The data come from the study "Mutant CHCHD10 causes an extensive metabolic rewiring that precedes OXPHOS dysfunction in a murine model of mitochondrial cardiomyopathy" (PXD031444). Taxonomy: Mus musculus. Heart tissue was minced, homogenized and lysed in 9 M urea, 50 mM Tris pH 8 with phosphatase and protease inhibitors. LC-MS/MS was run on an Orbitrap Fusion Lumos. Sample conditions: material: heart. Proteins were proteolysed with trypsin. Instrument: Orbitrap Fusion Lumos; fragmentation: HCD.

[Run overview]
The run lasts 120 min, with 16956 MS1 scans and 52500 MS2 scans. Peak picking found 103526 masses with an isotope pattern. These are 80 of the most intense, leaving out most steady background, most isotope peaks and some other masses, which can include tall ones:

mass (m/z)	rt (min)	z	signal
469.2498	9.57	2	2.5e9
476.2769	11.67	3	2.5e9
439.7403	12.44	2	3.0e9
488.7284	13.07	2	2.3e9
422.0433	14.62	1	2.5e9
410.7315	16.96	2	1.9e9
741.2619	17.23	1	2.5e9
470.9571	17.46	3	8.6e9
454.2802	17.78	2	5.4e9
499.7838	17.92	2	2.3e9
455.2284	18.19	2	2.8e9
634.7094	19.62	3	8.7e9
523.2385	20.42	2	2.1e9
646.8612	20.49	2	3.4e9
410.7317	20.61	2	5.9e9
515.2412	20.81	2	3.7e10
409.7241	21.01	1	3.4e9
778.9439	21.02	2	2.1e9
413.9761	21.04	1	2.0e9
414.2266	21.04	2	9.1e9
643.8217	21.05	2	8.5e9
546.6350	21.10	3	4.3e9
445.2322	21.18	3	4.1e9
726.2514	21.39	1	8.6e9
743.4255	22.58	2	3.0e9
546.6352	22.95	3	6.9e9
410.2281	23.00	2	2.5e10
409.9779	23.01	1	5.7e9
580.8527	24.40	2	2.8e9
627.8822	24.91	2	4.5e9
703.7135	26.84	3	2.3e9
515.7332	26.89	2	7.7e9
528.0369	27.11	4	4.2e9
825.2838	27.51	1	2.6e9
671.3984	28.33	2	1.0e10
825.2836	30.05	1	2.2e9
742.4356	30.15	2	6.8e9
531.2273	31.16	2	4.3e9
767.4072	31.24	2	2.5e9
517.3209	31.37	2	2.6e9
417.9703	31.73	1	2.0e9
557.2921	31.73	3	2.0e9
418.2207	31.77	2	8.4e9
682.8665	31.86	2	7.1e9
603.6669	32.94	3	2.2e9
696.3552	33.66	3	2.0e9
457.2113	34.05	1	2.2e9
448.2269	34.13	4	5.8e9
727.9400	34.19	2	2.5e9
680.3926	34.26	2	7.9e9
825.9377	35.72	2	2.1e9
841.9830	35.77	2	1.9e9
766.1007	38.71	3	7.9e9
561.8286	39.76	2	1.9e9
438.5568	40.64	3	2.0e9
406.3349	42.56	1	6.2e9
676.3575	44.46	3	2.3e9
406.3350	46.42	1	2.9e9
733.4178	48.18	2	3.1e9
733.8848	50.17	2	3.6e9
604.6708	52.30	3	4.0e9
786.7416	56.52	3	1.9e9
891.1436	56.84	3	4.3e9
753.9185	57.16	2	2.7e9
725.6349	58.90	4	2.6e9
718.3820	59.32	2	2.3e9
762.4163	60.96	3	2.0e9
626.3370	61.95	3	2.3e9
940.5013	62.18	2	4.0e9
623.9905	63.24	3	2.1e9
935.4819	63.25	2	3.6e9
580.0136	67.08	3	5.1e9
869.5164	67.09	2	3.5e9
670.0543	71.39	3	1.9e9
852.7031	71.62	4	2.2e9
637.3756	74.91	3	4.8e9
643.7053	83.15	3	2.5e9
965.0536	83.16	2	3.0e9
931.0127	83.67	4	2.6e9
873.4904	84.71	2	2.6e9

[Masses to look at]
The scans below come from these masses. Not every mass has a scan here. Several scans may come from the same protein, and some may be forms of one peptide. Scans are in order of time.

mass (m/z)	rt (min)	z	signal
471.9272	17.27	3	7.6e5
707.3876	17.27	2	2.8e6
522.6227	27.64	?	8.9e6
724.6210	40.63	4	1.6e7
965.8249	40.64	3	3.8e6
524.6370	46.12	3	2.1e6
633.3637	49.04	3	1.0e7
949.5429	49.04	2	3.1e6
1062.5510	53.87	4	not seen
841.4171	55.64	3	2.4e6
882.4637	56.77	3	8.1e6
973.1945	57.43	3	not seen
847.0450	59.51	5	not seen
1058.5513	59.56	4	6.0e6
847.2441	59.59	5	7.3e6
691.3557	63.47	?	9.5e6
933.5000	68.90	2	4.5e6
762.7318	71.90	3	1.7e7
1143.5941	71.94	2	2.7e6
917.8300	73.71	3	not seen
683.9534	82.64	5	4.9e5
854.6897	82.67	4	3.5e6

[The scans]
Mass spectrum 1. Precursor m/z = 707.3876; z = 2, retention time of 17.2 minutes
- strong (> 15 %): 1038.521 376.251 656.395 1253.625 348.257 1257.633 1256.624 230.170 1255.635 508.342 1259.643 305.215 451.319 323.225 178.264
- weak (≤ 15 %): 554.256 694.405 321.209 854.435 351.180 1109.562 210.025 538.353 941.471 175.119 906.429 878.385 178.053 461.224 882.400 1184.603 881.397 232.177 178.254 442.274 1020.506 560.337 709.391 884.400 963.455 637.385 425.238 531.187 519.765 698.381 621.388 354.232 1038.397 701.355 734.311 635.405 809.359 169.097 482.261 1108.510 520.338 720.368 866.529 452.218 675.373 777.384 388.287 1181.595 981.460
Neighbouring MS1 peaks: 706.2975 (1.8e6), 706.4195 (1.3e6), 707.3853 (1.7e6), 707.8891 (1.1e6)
Fragment assignments: 451.319 y1 +K(tmtpro), 508.342 y2 +G, 637.385 y3 +E, 694.405 y4 +G, 854.435 y5 +C(cam), 941.471 y6 +S, 1038.521 y7 +P, 519.765 y7²⁺, 376.251 b1 +(tmtpro)-A, 560.337 b3 +PS, 720.368 b4 +C(cam), 777.384 b5 +G, 906.429 b6 +E, 963.455 b7 +G, 1020.506 y7-H2O, 348.257 a1, 698.381 p-H2O²⁺, 531.187 internal PSC(cam)GE, 305.215 intact tag
Peptide call: (tmtpro)-APSC(cam)GEGK(tmtpro)
Estimated probability: 0.99

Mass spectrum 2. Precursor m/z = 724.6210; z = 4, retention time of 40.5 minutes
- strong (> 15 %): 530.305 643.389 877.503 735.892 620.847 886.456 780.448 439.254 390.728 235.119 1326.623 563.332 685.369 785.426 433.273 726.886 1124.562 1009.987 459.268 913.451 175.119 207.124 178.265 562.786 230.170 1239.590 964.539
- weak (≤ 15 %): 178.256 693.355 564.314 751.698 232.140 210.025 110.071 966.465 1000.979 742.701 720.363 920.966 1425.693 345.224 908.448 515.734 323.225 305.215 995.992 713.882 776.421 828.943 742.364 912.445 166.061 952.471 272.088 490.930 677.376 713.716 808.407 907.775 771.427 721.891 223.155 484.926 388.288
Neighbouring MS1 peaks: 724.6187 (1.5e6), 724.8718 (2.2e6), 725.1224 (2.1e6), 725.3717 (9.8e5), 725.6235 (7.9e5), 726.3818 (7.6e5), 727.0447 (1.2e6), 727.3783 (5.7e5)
Fragment assignments: 175.119 y1 +R, 232.140 y2 +G, 345.224 y3 +I, 459.268 y4 +N, 530.305 y5 +A, 643.389 y6 +I, 780.448 y7 +H, 390.728 y7²⁺, 877.503 y8 +P, 439.254 y8²⁺, 964.539 y9 +S, 1124.562 y10 +C(cam), 562.786 y10²⁺, 1239.590 y11 +D, 1326.623 y12 +S, 1425.693 y13 +V, 433.273 b1 +(tmtpro)-Q, 564.314 b2 +M, 693.355 b3 +E, 563.332 b4²⁺ +K(tmtpro), 620.847 b5²⁺ +D, 685.369 b6²⁺ +E, 735.892 b7²⁺ +T, 785.426 b8²⁺ +V, 828.943 b9²⁺ +S, 886.456 b10²⁺ +D, 966.465 b11²⁺ +C(cam), 1009.987 b12²⁺ +S, 751.698 b14³⁺ +PH, 726.886 b7-H2O²⁺, 776.421 b8-H2O²⁺, 1000.979 b12-H2O²⁺, 720.363 p-NH3⁴⁺, 207.124 internal PH-CO, 235.119 internal PH, 677.376 internal EK(tmtpro)D, 110.071 Imm-H, 305.215 intact tag
Peptide call: (tmtpro)-QMEK(tmtpro)DETVSDC(cam)SPHIANIGR
Estimated probability: 0.99

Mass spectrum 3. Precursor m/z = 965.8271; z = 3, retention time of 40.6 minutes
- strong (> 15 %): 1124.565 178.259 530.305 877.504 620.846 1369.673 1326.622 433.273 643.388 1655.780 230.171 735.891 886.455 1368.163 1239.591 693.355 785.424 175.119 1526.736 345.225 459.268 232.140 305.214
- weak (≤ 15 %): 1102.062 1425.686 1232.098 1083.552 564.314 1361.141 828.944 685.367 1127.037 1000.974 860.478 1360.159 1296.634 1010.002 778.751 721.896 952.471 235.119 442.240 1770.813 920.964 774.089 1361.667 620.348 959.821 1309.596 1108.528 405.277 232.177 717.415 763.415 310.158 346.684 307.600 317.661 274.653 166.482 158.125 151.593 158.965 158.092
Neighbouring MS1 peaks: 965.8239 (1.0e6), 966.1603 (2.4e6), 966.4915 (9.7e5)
The same neutral mass as scan 2, at another charge and at about the same time. The peaks in common include that scan's y4, y5, y6, y8, y10, y11, y12 and y13.
Fragment assignments: 175.119 y1 +R, 232.140 y2 +G, 345.225 y3 +I, 459.268 y4 +N, 530.305 y5 +A, 643.388 y6 +I, 877.504 y8 +PH, 1124.565 y10 +C(cam)S, 1239.591 y11 +D, 1326.622 y12 +S, 1425.686 y13 +V, 1526.736 y14 +T, 1655.780 y15 +E, 1770.813 y16 +D, 1102.062 y17²⁺ +K(tmtpro), 1232.098 y19²⁺ +ME, 433.273 b1 +(tmtpro)-Q, 564.314 b2 +M, 693.355 b3 +E, 620.846 b5²⁺ +K(tmtpro)D, 685.367 b6²⁺ +E, 735.891 b7²⁺ +T, 785.424 b8²⁺ +V, 828.944 b9²⁺ +S, 886.455 b10²⁺ +D, 1127.037 b14²⁺, 158.092 y1-NH3, 442.240 y4-NH3, 763.415 y7-NH3, 860.478 y8-NH3, 1309.596 y12-NH3, 1000.974 b12-H2O²⁺, 405.277 a1, 959.821 p-H2O³⁺, 235.119 internal PH, 305.214 intact tag
Peptide call: (tmtpro)-QMEK(tmtpro)DETVSDC(cam)SPHIANIGR
Estimated probability: 0.99

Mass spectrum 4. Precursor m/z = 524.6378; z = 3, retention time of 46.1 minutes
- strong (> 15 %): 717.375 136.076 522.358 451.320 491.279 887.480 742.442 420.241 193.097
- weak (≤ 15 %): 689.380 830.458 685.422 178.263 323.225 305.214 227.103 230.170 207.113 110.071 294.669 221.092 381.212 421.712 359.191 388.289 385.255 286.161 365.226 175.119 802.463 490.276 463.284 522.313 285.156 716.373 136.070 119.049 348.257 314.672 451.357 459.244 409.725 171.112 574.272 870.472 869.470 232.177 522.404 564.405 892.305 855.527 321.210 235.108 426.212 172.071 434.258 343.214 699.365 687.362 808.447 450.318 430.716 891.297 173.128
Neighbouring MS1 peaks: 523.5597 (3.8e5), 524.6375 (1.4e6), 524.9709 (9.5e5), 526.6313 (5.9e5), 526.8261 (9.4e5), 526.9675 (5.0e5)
Fragment assignments: 451.320 y1 +K(tmtpro), 522.358 y2 +A, 685.422 y3 +Y, 343.214 y3²⁺, 742.442 y4 +G, 855.527 y5 +L, 420.241 b1 +(tmtpro)-D, 491.279 b2 +A, 717.375 b4 +PE, 830.458 b5 +L, 887.480 b6 +G, 699.365 b4-H2O, 869.470 b6-H2O, 463.284 a2, 689.380 a4, 802.463 a5, 171.112 internal LG, 193.097 internal GY-CO, 207.113 internal YA-CO, 221.092 internal GY, 227.103 internal PE, 235.108 internal YA, 136.076 Imm-Y, 305.214 intact tag, 870.472 b6-H2O iso1
Peptide call: (tmtpro)-DAPELGYAK(tmtpro)
Estimated probability: 0.99

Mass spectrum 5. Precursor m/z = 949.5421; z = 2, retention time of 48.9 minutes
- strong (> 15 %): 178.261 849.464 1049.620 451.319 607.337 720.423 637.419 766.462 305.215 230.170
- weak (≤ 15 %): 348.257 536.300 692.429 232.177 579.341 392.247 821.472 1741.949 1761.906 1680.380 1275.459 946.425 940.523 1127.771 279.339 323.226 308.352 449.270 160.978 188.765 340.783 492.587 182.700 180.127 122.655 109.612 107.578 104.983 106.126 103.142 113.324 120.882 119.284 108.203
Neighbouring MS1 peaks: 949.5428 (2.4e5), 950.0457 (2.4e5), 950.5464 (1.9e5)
Fragment assignments: 451.319 y1 +K(tmtpro), 637.419 y3 +SV, 766.462 y4 +E, 1049.620 y7 +PSV, 392.247 b1 +(tmtpro)-S, 449.270 b2 +G, 536.300 b3 +S, 607.337 b4 +A, 720.423 b5 +L, 849.464 b6 +E, 579.341 a4, 692.429 a5, 821.472 a6, 305.215 intact tag
Peptide call: (tmtpro)-SGSALEPSVESVK(tmtpro)
Estimated probability: 0.99

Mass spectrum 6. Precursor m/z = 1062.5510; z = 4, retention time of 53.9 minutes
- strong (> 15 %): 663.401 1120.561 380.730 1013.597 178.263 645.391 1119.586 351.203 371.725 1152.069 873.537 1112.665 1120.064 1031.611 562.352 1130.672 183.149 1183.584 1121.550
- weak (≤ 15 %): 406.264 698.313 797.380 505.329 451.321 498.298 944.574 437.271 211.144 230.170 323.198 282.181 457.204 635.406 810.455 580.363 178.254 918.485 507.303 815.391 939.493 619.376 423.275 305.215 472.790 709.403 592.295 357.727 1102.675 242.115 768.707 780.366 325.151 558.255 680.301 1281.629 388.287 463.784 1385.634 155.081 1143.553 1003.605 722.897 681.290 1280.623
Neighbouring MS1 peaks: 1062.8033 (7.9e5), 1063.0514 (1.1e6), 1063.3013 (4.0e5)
Fragment assignments: 451.321 y1 +K(tmtpro), 580.363 y2 +E, 709.403 y3 +E, 810.455 y4 +T, 939.493 y5 +E, 1183.584 y7 +PM(ox), 592.295 y7²⁺, 1385.634 y9 +SD, 1152.069 y15²⁺, 1280.623 y18²⁺ +GTV, 406.264 b1 +(tmtpro)-T, 505.329 b2 +V, 562.352 b3 +G, 663.401 b4 +T, 873.537 b6 +PI, 944.574 b7 +A, 1031.611 b8 +S, 1130.672 b9 +V, 1119.586 y7-CH4SO, 1120.064 y15-CH4SO²⁺, 1143.553 y15-NH3²⁺, 645.391 b4-H2O, 1013.597 b8-H2O, 1112.665 b9-H2O, 635.406 a4, 1003.605 a8, 1102.675 a9, 155.081 internal PG, 183.149 internal PI-CO, 211.144 internal PI, 242.115 internal PGS, 282.181 internal PIA, 457.204 internal PGSTN, 558.255 internal PGSTNT, 918.485 internal PGSEK(tmtpro)D, 305.215 intact tag
Peptide call: (tmtpro)-TVGTPIASVPGSTNTGTVPGSEK(tmtpro)DSDPM(ox)ETEEK(tmtpro)
Estimated probability: 0.99

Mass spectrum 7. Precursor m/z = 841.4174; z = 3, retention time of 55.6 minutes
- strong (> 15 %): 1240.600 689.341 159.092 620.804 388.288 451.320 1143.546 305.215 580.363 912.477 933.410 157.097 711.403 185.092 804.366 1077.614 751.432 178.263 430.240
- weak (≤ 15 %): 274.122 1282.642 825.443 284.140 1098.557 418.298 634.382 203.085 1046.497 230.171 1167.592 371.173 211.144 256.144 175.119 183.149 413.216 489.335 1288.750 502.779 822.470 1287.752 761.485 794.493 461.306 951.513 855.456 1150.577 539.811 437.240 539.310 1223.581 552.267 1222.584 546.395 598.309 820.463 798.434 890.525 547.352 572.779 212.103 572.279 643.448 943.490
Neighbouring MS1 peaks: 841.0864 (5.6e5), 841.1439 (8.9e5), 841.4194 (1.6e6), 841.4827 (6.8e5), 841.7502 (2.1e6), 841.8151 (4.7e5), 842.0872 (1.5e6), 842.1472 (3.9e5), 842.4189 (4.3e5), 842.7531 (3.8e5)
Fragment assignments: 175.119 y1 +R, 430.240 y4 +PSA, 689.341 y7 +GAM, 804.366 y8 +D, 933.410 y9 +E, 1046.497 y10 +L, 1143.546 y11 +P, 572.279 y11²⁺, 1240.600 y12 +P, 620.804 y12²⁺, 185.092 b2 +SP, 371.173 b3 +W, 502.779 b6²⁺ +SNK(tmtpro), 1282.642 b8 +YD, 413.216 y4-NH3, 1222.584 y12-H2O, 1223.581 y12-NH3, 1150.577 b7-NH3, 157.097 a2, 183.149 internal PL-CO, 203.085 internal AM, 211.144 internal PL, 256.144 internal PW-CO, 284.140 internal PW, 437.240 internal PPLE, 547.352 internal NK(tmtpro), 552.267 internal PPLED, 634.382 internal SNK(tmtpro), 711.403 internal K(tmtpro)YD, 820.463 internal WSNK(tmtpro), 825.443 internal NK(tmtpro)YD, 159.092 Imm-W, 305.215 intact tag, 572.779 y11²⁺ iso1
Peptide call: SPWSNK(tmtpro)YDPPLEDGAMPSAR
Estimated probability: 0.99

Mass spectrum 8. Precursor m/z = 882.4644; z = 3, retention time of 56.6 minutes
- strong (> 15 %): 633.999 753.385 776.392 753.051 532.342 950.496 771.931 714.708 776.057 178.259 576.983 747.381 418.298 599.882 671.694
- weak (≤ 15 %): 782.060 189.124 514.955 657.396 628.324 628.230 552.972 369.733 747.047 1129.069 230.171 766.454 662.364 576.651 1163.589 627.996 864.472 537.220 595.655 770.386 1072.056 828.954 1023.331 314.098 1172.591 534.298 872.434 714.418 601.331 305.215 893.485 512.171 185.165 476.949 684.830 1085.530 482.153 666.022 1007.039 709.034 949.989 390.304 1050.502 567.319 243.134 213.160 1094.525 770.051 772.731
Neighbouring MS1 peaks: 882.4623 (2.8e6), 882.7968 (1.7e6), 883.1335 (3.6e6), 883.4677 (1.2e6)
Fragment assignments: 189.124 y2 +VA, 418.298 b1 +(tmtpro)-L, 532.342 b2 +N, 766.454 b4 +PH, 599.882 b5²⁺ +K(tmtpro), 657.396 b6²⁺ +D, 714.418 b7²⁺ +N, 771.931 b8²⁺ +D, 828.954 b10²⁺ +GG, 864.472 b11²⁺ +A, 950.496 b13²⁺ +GD, 1007.039 b14²⁺ +L, 1129.069 b16²⁺ +ED, 1172.591 b17²⁺ +S, 1163.589 b17-H2O²⁺, 390.304 a1, 305.215 intact tag
Peptide call: (tmtpro)-LNPHK(tmtpro)DNDGGAGDLEDSLVA
Estimated probability: 0.99

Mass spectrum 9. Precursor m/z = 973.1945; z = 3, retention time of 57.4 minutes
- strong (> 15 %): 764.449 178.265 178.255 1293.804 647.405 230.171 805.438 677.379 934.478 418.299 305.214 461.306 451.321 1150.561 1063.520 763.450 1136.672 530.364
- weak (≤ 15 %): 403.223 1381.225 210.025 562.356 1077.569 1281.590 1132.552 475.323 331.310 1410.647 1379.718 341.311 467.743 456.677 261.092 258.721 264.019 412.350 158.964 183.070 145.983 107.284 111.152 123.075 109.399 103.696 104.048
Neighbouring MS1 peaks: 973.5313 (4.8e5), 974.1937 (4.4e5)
Fragment assignments: 451.321 y1 +K(tmtpro), 764.449 y4 +PSE, 1293.804 y6 +PK(tmtpro), 647.405 y6²⁺, 418.299 b1 +(tmtpro)-L, 475.323 b2 +G, 562.356 b3 +S, 677.379 b4 +D, 805.438 b6 +GA, 934.478 b7 +E, 1063.520 b8 +E, 1150.561 b9 +S, 1281.590 b10 +M, 1410.647 b11 +E, 1077.569 b15²⁺, 1132.552 b9-H2O, 261.092 internal ME, 530.364 internal PK(tmtpro), 305.214 intact tag
Peptide call: (tmtpro)-LGSDGAEESMETLPK(tmtpro)PSEK(tmtpro)
Estimated probability: 0.99

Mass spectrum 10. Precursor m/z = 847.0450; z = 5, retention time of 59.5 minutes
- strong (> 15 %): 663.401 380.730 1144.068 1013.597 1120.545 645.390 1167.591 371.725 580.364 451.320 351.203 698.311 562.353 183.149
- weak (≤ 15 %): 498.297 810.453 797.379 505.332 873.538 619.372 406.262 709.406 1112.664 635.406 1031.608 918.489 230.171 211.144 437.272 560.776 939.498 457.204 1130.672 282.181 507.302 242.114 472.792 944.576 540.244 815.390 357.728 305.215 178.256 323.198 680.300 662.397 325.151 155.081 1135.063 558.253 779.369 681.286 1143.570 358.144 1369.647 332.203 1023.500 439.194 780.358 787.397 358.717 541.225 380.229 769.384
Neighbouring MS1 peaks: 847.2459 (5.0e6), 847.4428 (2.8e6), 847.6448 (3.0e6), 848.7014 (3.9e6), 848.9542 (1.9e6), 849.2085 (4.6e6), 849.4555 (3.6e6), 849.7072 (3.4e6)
Compared with scan 6, this peptide measures about 15.99 Da lighter. The peaks in common include that scan's b7, b8, b9, y1, y2, y3, y4 and y5. Shifted by that mass, divided by the ion's charge: scan 6's y7 to 1167.591, y9 to 1369.647, y15²⁺ to 1144.068.
Fragment assignments: 451.320 y1 +K(tmtpro), 580.364 y2 +E, 709.406 y3 +E, 810.453 y4 +T, 939.498 y5 +E, 1167.591 y7 +PM, 1369.647 y9 +SD, 1144.068 y15²⁺, 406.262 b1 +(tmtpro)-T, 505.332 b2 +V, 562.353 b3 +G, 663.401 b4 +T, 873.538 b6 +PI, 944.576 b7 +A, 1031.608 b8 +S, 1130.672 b9 +V, 1135.063 y15-H2O²⁺, 645.390 b4-H2O, 1013.597 b8-H2O, 1112.664 b9-H2O, 635.406 a4, 155.081 internal PG, 183.149 internal PI-CO, 211.144 internal PI, 242.114 internal PGS, 282.181 internal PIA, 358.144 internal PME, 457.204 internal PGSTN, 558.253 internal PGSTNT, 918.489 internal PGSEK(tmtpro)D, 305.215 intact tag
Peptide call: (tmtpro)-TVGTPIASVPGSTNTGTVPGSEK(tmtpro)DSDPMETEEK(tmtpro)
Estimated probability: 0.99

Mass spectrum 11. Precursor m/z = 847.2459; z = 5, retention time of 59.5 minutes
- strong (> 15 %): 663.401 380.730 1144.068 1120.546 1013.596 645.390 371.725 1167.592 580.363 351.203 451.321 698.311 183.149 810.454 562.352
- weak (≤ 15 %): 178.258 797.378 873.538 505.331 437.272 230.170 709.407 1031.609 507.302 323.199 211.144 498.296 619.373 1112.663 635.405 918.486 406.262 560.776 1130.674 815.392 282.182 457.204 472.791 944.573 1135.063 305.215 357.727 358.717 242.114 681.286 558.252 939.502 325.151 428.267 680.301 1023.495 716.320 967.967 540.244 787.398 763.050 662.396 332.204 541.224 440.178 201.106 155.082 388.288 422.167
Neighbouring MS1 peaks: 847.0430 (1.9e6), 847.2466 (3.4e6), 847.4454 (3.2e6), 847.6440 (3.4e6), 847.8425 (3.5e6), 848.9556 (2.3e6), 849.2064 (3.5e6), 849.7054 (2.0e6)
Fragment assignments: 451.321 y1 +K(tmtpro), 580.363 y2 +E, 709.407 y3 +E, 810.454 y4 +T, 939.502 y5 +E, 1167.592 y7 +PM, 1144.068 y15²⁺, 763.050 y15³⁺, 406.262 b1 +(tmtpro)-T, 505.331 b2 +V, 562.352 b3 +G, 663.401 b4 +T, 873.538 b6 +PI, 944.573 b7 +A, 1031.609 b8 +S, 1130.674 b9 +V, 1135.063 y15-H2O²⁺, 645.390 b4-H2O, 1013.596 b8-H2O, 1112.663 b9-H2O, 635.405 a4, 155.082 internal PG, 183.149 internal PI-CO, 211.144 internal PI, 242.114 internal PGS, 282.182 internal PIA, 457.204 internal PGSTN, 558.252 internal PGSTNT, 918.486 internal PGSEK(tmtpro)D, 305.215 intact tag
Peptide call: (tmtpro)-TVGTPIASVPGSTNTGTVPGSEK(tmtpro)DSDPMETEEK(tmtpro) picked at isotope +1
Estimated probability: 0.95

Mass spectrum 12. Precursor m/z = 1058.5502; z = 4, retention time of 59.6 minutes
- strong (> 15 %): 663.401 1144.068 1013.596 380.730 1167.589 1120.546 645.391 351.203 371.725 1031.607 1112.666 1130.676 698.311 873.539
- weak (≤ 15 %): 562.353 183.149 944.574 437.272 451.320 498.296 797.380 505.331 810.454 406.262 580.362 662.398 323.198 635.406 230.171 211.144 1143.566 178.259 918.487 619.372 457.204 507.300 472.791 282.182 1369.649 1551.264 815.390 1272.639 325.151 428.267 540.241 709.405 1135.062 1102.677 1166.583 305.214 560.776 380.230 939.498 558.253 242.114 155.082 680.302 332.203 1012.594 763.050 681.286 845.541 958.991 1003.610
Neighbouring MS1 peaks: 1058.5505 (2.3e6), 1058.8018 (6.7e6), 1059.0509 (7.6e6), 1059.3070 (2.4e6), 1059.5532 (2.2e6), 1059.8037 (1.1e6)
Same neutral mass as scan 10, in a different charge state and at about the same time. Recurring here: that scan's y1, y2, y3, y4, y5, y7, y9 and y15²⁺.
Fragment assignments: 451.320 y1 +K(tmtpro), 580.362 y2 +E, 709.405 y3 +E, 810.454 y4 +T, 939.498 y5 +E, 1167.589 y7 +PM, 1369.649 y9 +SD, 958.991 y11²⁺ +K(tmtpro)D, 1144.068 y15²⁺, 763.050 y15³⁺, 1272.639 y18²⁺ +GTV, 1551.264 y24²⁺, 406.262 b1 +(tmtpro)-T, 505.331 b2 +V, 562.353 b3 +G, 663.401 b4 +T, 873.539 b6 +PI, 944.574 b7 +A, 1031.607 b8 +S, 1130.676 b9 +V, 1135.062 y15-H2O²⁺, 645.391 b4-H2O, 1013.596 b8-H2O, 1112.666 b9-H2O, 635.406 a4, 845.541 a6, 1003.610 a8, 1102.677 a9, 155.082 internal PG, 183.149 internal PI-CO, 211.144 internal PI, 242.114 internal PGS, 282.182 internal PIA, 457.204 internal PGSTN, 558.253 internal PGSTNT, 918.487 internal PGSEK(tmtpro)D, 305.214 intact tag
Peptide call: (tmtpro)-TVGTPIASVPGSTNTGTVPGSEK(tmtpro)DSDPMETEEK(tmtpro)
Estimated probability: 0.99

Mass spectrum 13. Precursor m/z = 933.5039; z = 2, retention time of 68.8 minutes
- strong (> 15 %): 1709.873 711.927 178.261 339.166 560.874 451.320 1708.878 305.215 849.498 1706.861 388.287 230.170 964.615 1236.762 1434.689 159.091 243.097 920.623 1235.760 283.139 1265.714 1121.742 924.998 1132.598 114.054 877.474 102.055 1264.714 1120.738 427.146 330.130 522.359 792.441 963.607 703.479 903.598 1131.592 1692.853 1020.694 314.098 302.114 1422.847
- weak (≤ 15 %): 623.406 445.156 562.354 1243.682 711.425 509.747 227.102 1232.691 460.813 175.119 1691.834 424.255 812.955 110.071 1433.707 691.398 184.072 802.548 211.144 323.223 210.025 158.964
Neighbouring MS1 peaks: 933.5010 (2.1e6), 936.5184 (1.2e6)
Fragment assignments: 451.320 y1 +K(tmtpro), 920.623 y5, 1120.738 y7 +TV, 560.874 y7²⁺, 1235.760 y8 +D, 711.425 y9²⁺ +W, 114.054 b1 +(ac)-A, 243.097 b2 +E, 330.130 b3 +S, 445.156 b4 +D, 703.479 y3-NH3, 802.548 y4-NH3, 903.598 y5-NH3, 427.146 b4-H2O, 102.055 Imm-E, 159.091 Imm-W, 305.215 intact tag, 1121.742 y7 iso1, 1236.762 y8 iso1
Peptide call: (ac)-AESDWDTVTVLRK(tmtpro)
Estimated probability: 0.99

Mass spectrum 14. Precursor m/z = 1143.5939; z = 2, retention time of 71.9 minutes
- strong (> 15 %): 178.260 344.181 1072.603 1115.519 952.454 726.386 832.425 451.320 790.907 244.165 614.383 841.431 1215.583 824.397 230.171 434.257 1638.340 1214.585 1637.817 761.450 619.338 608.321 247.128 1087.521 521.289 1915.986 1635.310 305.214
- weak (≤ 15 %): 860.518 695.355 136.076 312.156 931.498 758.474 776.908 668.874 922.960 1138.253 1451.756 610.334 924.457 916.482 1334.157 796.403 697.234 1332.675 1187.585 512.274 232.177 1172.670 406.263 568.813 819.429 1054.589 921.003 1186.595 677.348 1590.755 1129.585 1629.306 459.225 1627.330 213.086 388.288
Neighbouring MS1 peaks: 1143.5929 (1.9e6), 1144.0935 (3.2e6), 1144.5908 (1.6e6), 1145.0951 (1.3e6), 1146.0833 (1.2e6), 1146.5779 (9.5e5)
Fragment assignments: 451.320 y1 +K(tmtpro), 614.383 y2 +Y, 761.450 y3 +F, 860.518 y4 +V, 1072.603 y6 +PD, 434.257 b1 +(tmtpro)-E, 521.289 b2 +S, 608.321 b3 +S, 695.355 b4 +S, 824.397 b5 +E, 952.454 b6 +Q, 1115.519 b7 +Y, 1214.585 b8 +V, 1054.589 y6-H2O, 677.348 b4-H2O, 406.263 a1, 796.403 a5, 924.457 a6, 1087.521 a7, 1186.595 a8, 312.156 internal VPD, 459.225 internal PDVF, 136.076 Imm-Y, 305.214 intact tag, 1215.583 b8 iso1
Peptide call: (tmtpro)-ESSSEQYVPDVFYK(tmtpro)
Estimated probability: 0.99

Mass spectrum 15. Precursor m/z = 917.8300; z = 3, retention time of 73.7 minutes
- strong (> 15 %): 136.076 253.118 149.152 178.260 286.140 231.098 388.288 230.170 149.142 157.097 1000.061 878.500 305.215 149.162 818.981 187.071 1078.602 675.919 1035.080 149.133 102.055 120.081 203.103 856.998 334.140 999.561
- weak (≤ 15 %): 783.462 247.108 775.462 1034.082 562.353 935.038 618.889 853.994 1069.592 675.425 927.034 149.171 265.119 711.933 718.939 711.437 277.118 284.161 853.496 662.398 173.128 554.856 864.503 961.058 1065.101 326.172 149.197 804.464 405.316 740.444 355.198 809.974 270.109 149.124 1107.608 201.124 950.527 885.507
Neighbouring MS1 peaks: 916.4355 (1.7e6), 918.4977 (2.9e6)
Fragment assignments: 253.118 y2 +YA, 157.097 b2 +VG, 286.140 b3 +E, 878.500 b11²⁺, 935.038 b12²⁺ +L, 999.561 b13²⁺ +E, 1035.080 b14²⁺ +A, 1078.602 b15²⁺ +S, 1107.608 y15-H2O²⁺, 1069.592 b15-H2O²⁺, 334.140 internal GEF, 102.055 Imm-E, 120.081 Imm-F, 136.076 Imm-Y, 305.215 intact tag, 1000.061 b13²⁺ iso1
Peptide call: VGEFSGANK(tmtpro)EK(tmtpro)LEASITEYA
Estimated probability: 0.90

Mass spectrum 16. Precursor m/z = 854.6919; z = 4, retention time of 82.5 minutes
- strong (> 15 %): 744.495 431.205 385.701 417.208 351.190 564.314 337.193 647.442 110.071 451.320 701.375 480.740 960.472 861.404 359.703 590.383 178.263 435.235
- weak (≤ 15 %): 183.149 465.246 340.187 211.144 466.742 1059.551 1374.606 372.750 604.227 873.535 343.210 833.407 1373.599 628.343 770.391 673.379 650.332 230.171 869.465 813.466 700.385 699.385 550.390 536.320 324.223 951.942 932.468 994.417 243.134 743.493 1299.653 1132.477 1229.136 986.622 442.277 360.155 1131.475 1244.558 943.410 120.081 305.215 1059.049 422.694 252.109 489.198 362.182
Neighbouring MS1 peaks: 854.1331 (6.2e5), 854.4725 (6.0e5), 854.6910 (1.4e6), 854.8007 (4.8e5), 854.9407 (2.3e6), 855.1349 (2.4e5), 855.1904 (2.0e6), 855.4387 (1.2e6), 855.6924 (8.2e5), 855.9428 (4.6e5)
Fragment assignments: 451.320 y1 +K(tmtpro), 550.390 y2 +V, 647.442 y3 +P, 324.223 y3²⁺, 744.495 y4 +P, 372.750 y4²⁺, 873.535 y5 +E, 986.622 y6 +L, 1059.049 y15²⁺, 465.246 b1 +(tmtpro)-C(cam), 564.314 b2 +V, 701.375 b3 +H, 351.190 b3²⁺, 861.404 b4 +C(cam), 431.205 b4²⁺, 960.472 b5 +V, 480.740 b5²⁺, 1299.653 b8 +PLE, 650.332 b8²⁺, 951.942 b13²⁺, 536.320 a2, 673.379 a3, 833.407 a4, 183.149 internal PL-CO, 211.144 internal PL, 243.134 internal LE, 252.109 internal NH, 340.187 internal PLE, 360.155 internal PFD, 489.198 internal EPFD, 604.227 internal PFDED, 110.071 Imm-H, 120.081 Imm-F, 305.215 intact tag
Peptide call: (tmtpro)-C(cam)VHC(cam)VPLEPFDEDYLNHLEPPVK(tmtpro)
Estimated probability: 0.99

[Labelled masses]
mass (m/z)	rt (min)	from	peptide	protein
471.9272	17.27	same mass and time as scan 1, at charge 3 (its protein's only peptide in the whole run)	(tmtpro)-APSC(cam)GEGK(tmtpro)	Ciapin1 (rests on one peptide)
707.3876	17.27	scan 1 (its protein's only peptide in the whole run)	(tmtpro)-APSC(cam)GEGK(tmtpro)	Ciapin1 (rests on one peptide)
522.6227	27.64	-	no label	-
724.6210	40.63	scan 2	(tmtpro)-QMEK(tmtpro)DETVSDC(cam)SPHIANIGR	Capzb
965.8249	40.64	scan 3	(tmtpro)-QMEK(tmtpro)DETVSDC(cam)SPHIANIGR	Capzb
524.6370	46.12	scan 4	(tmtpro)-DAPELGYAK(tmtpro)	Nploc4
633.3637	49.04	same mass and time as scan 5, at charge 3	(tmtpro)-SGSALEPSVESVK(tmtpro)	Ppm1b
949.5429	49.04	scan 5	(tmtpro)-SGSALEPSVESVK(tmtpro)	Ppm1b
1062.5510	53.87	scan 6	(tmtpro)-TVGTPIASVPGSTNTGTVPGSEK(tmtpro)DSDPM(ox)ETEEK(tmtpro)	Psmd1
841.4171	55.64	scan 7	SPWSNK(tmtpro)YDPPLEDGAMPSAR	Capzb
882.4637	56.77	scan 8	(tmtpro)-LNPHK(tmtpro)DNDGGAGDLEDSLVA	Ppm1b
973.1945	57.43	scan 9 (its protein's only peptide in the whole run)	(tmtpro)-LGSDGAEESMETLPK(tmtpro)PSEK(tmtpro)	Ddx21 (rests on one peptide)
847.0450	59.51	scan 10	(tmtpro)-TVGTPIASVPGSTNTGTVPGSEK(tmtpro)DSDPMETEEK(tmtpro)	Psmd1
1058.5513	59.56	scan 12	(tmtpro)-TVGTPIASVPGSTNTGTVPGSEK(tmtpro)DSDPMETEEK(tmtpro)	Psmd1
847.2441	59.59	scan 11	(tmtpro)-TVGTPIASVPGSTNTGTVPGSEK(tmtpro)DSDPMETEEK(tmtpro) picked at isotope +1	Psmd1
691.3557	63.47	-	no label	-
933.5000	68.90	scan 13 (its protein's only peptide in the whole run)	(ac)-AESDWDTVTVLRK(tmtpro)	Edf1 (rests on one peptide)
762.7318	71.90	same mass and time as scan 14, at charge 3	(tmtpro)-ESSSEQYVPDVFYK(tmtpro)	Nploc4
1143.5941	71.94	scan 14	(tmtpro)-ESSSEQYVPDVFYK(tmtpro)	Nploc4
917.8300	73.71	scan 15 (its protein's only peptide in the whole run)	VGEFSGANK(tmtpro)EK(tmtpro)LEASITEYA	Txn (rests on one peptide)
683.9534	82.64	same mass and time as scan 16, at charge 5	(tmtpro)-C(cam)VHC(cam)VPLEPFDEDYLNHLEPPVK(tmtpro)	Nploc4
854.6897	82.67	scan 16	(tmtpro)-C(cam)VHC(cam)VPLEPFDEDYLNHLEPPVK(tmtpro)	Nploc4

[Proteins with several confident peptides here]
- Scans 2, 3 and 7: 2 peptides of F-actin-capping protein subunit beta (Capzb, P47757). These scans cover residues 73-92 and 196-215 of its 277 residues.
- Scans 4, 14 and 16: 3 peptides of Nuclear protein localization protein 4 homolog (Nploc4, P60670). These scans cover residues 138-160 and 405-427 of its 608 residues.
- Scans 5 and 8: 2 peptides of Protein phosphatase 1B (Ppm1b, P36993). These scans cover residues 91-103 and 370-389 of its 390 residues.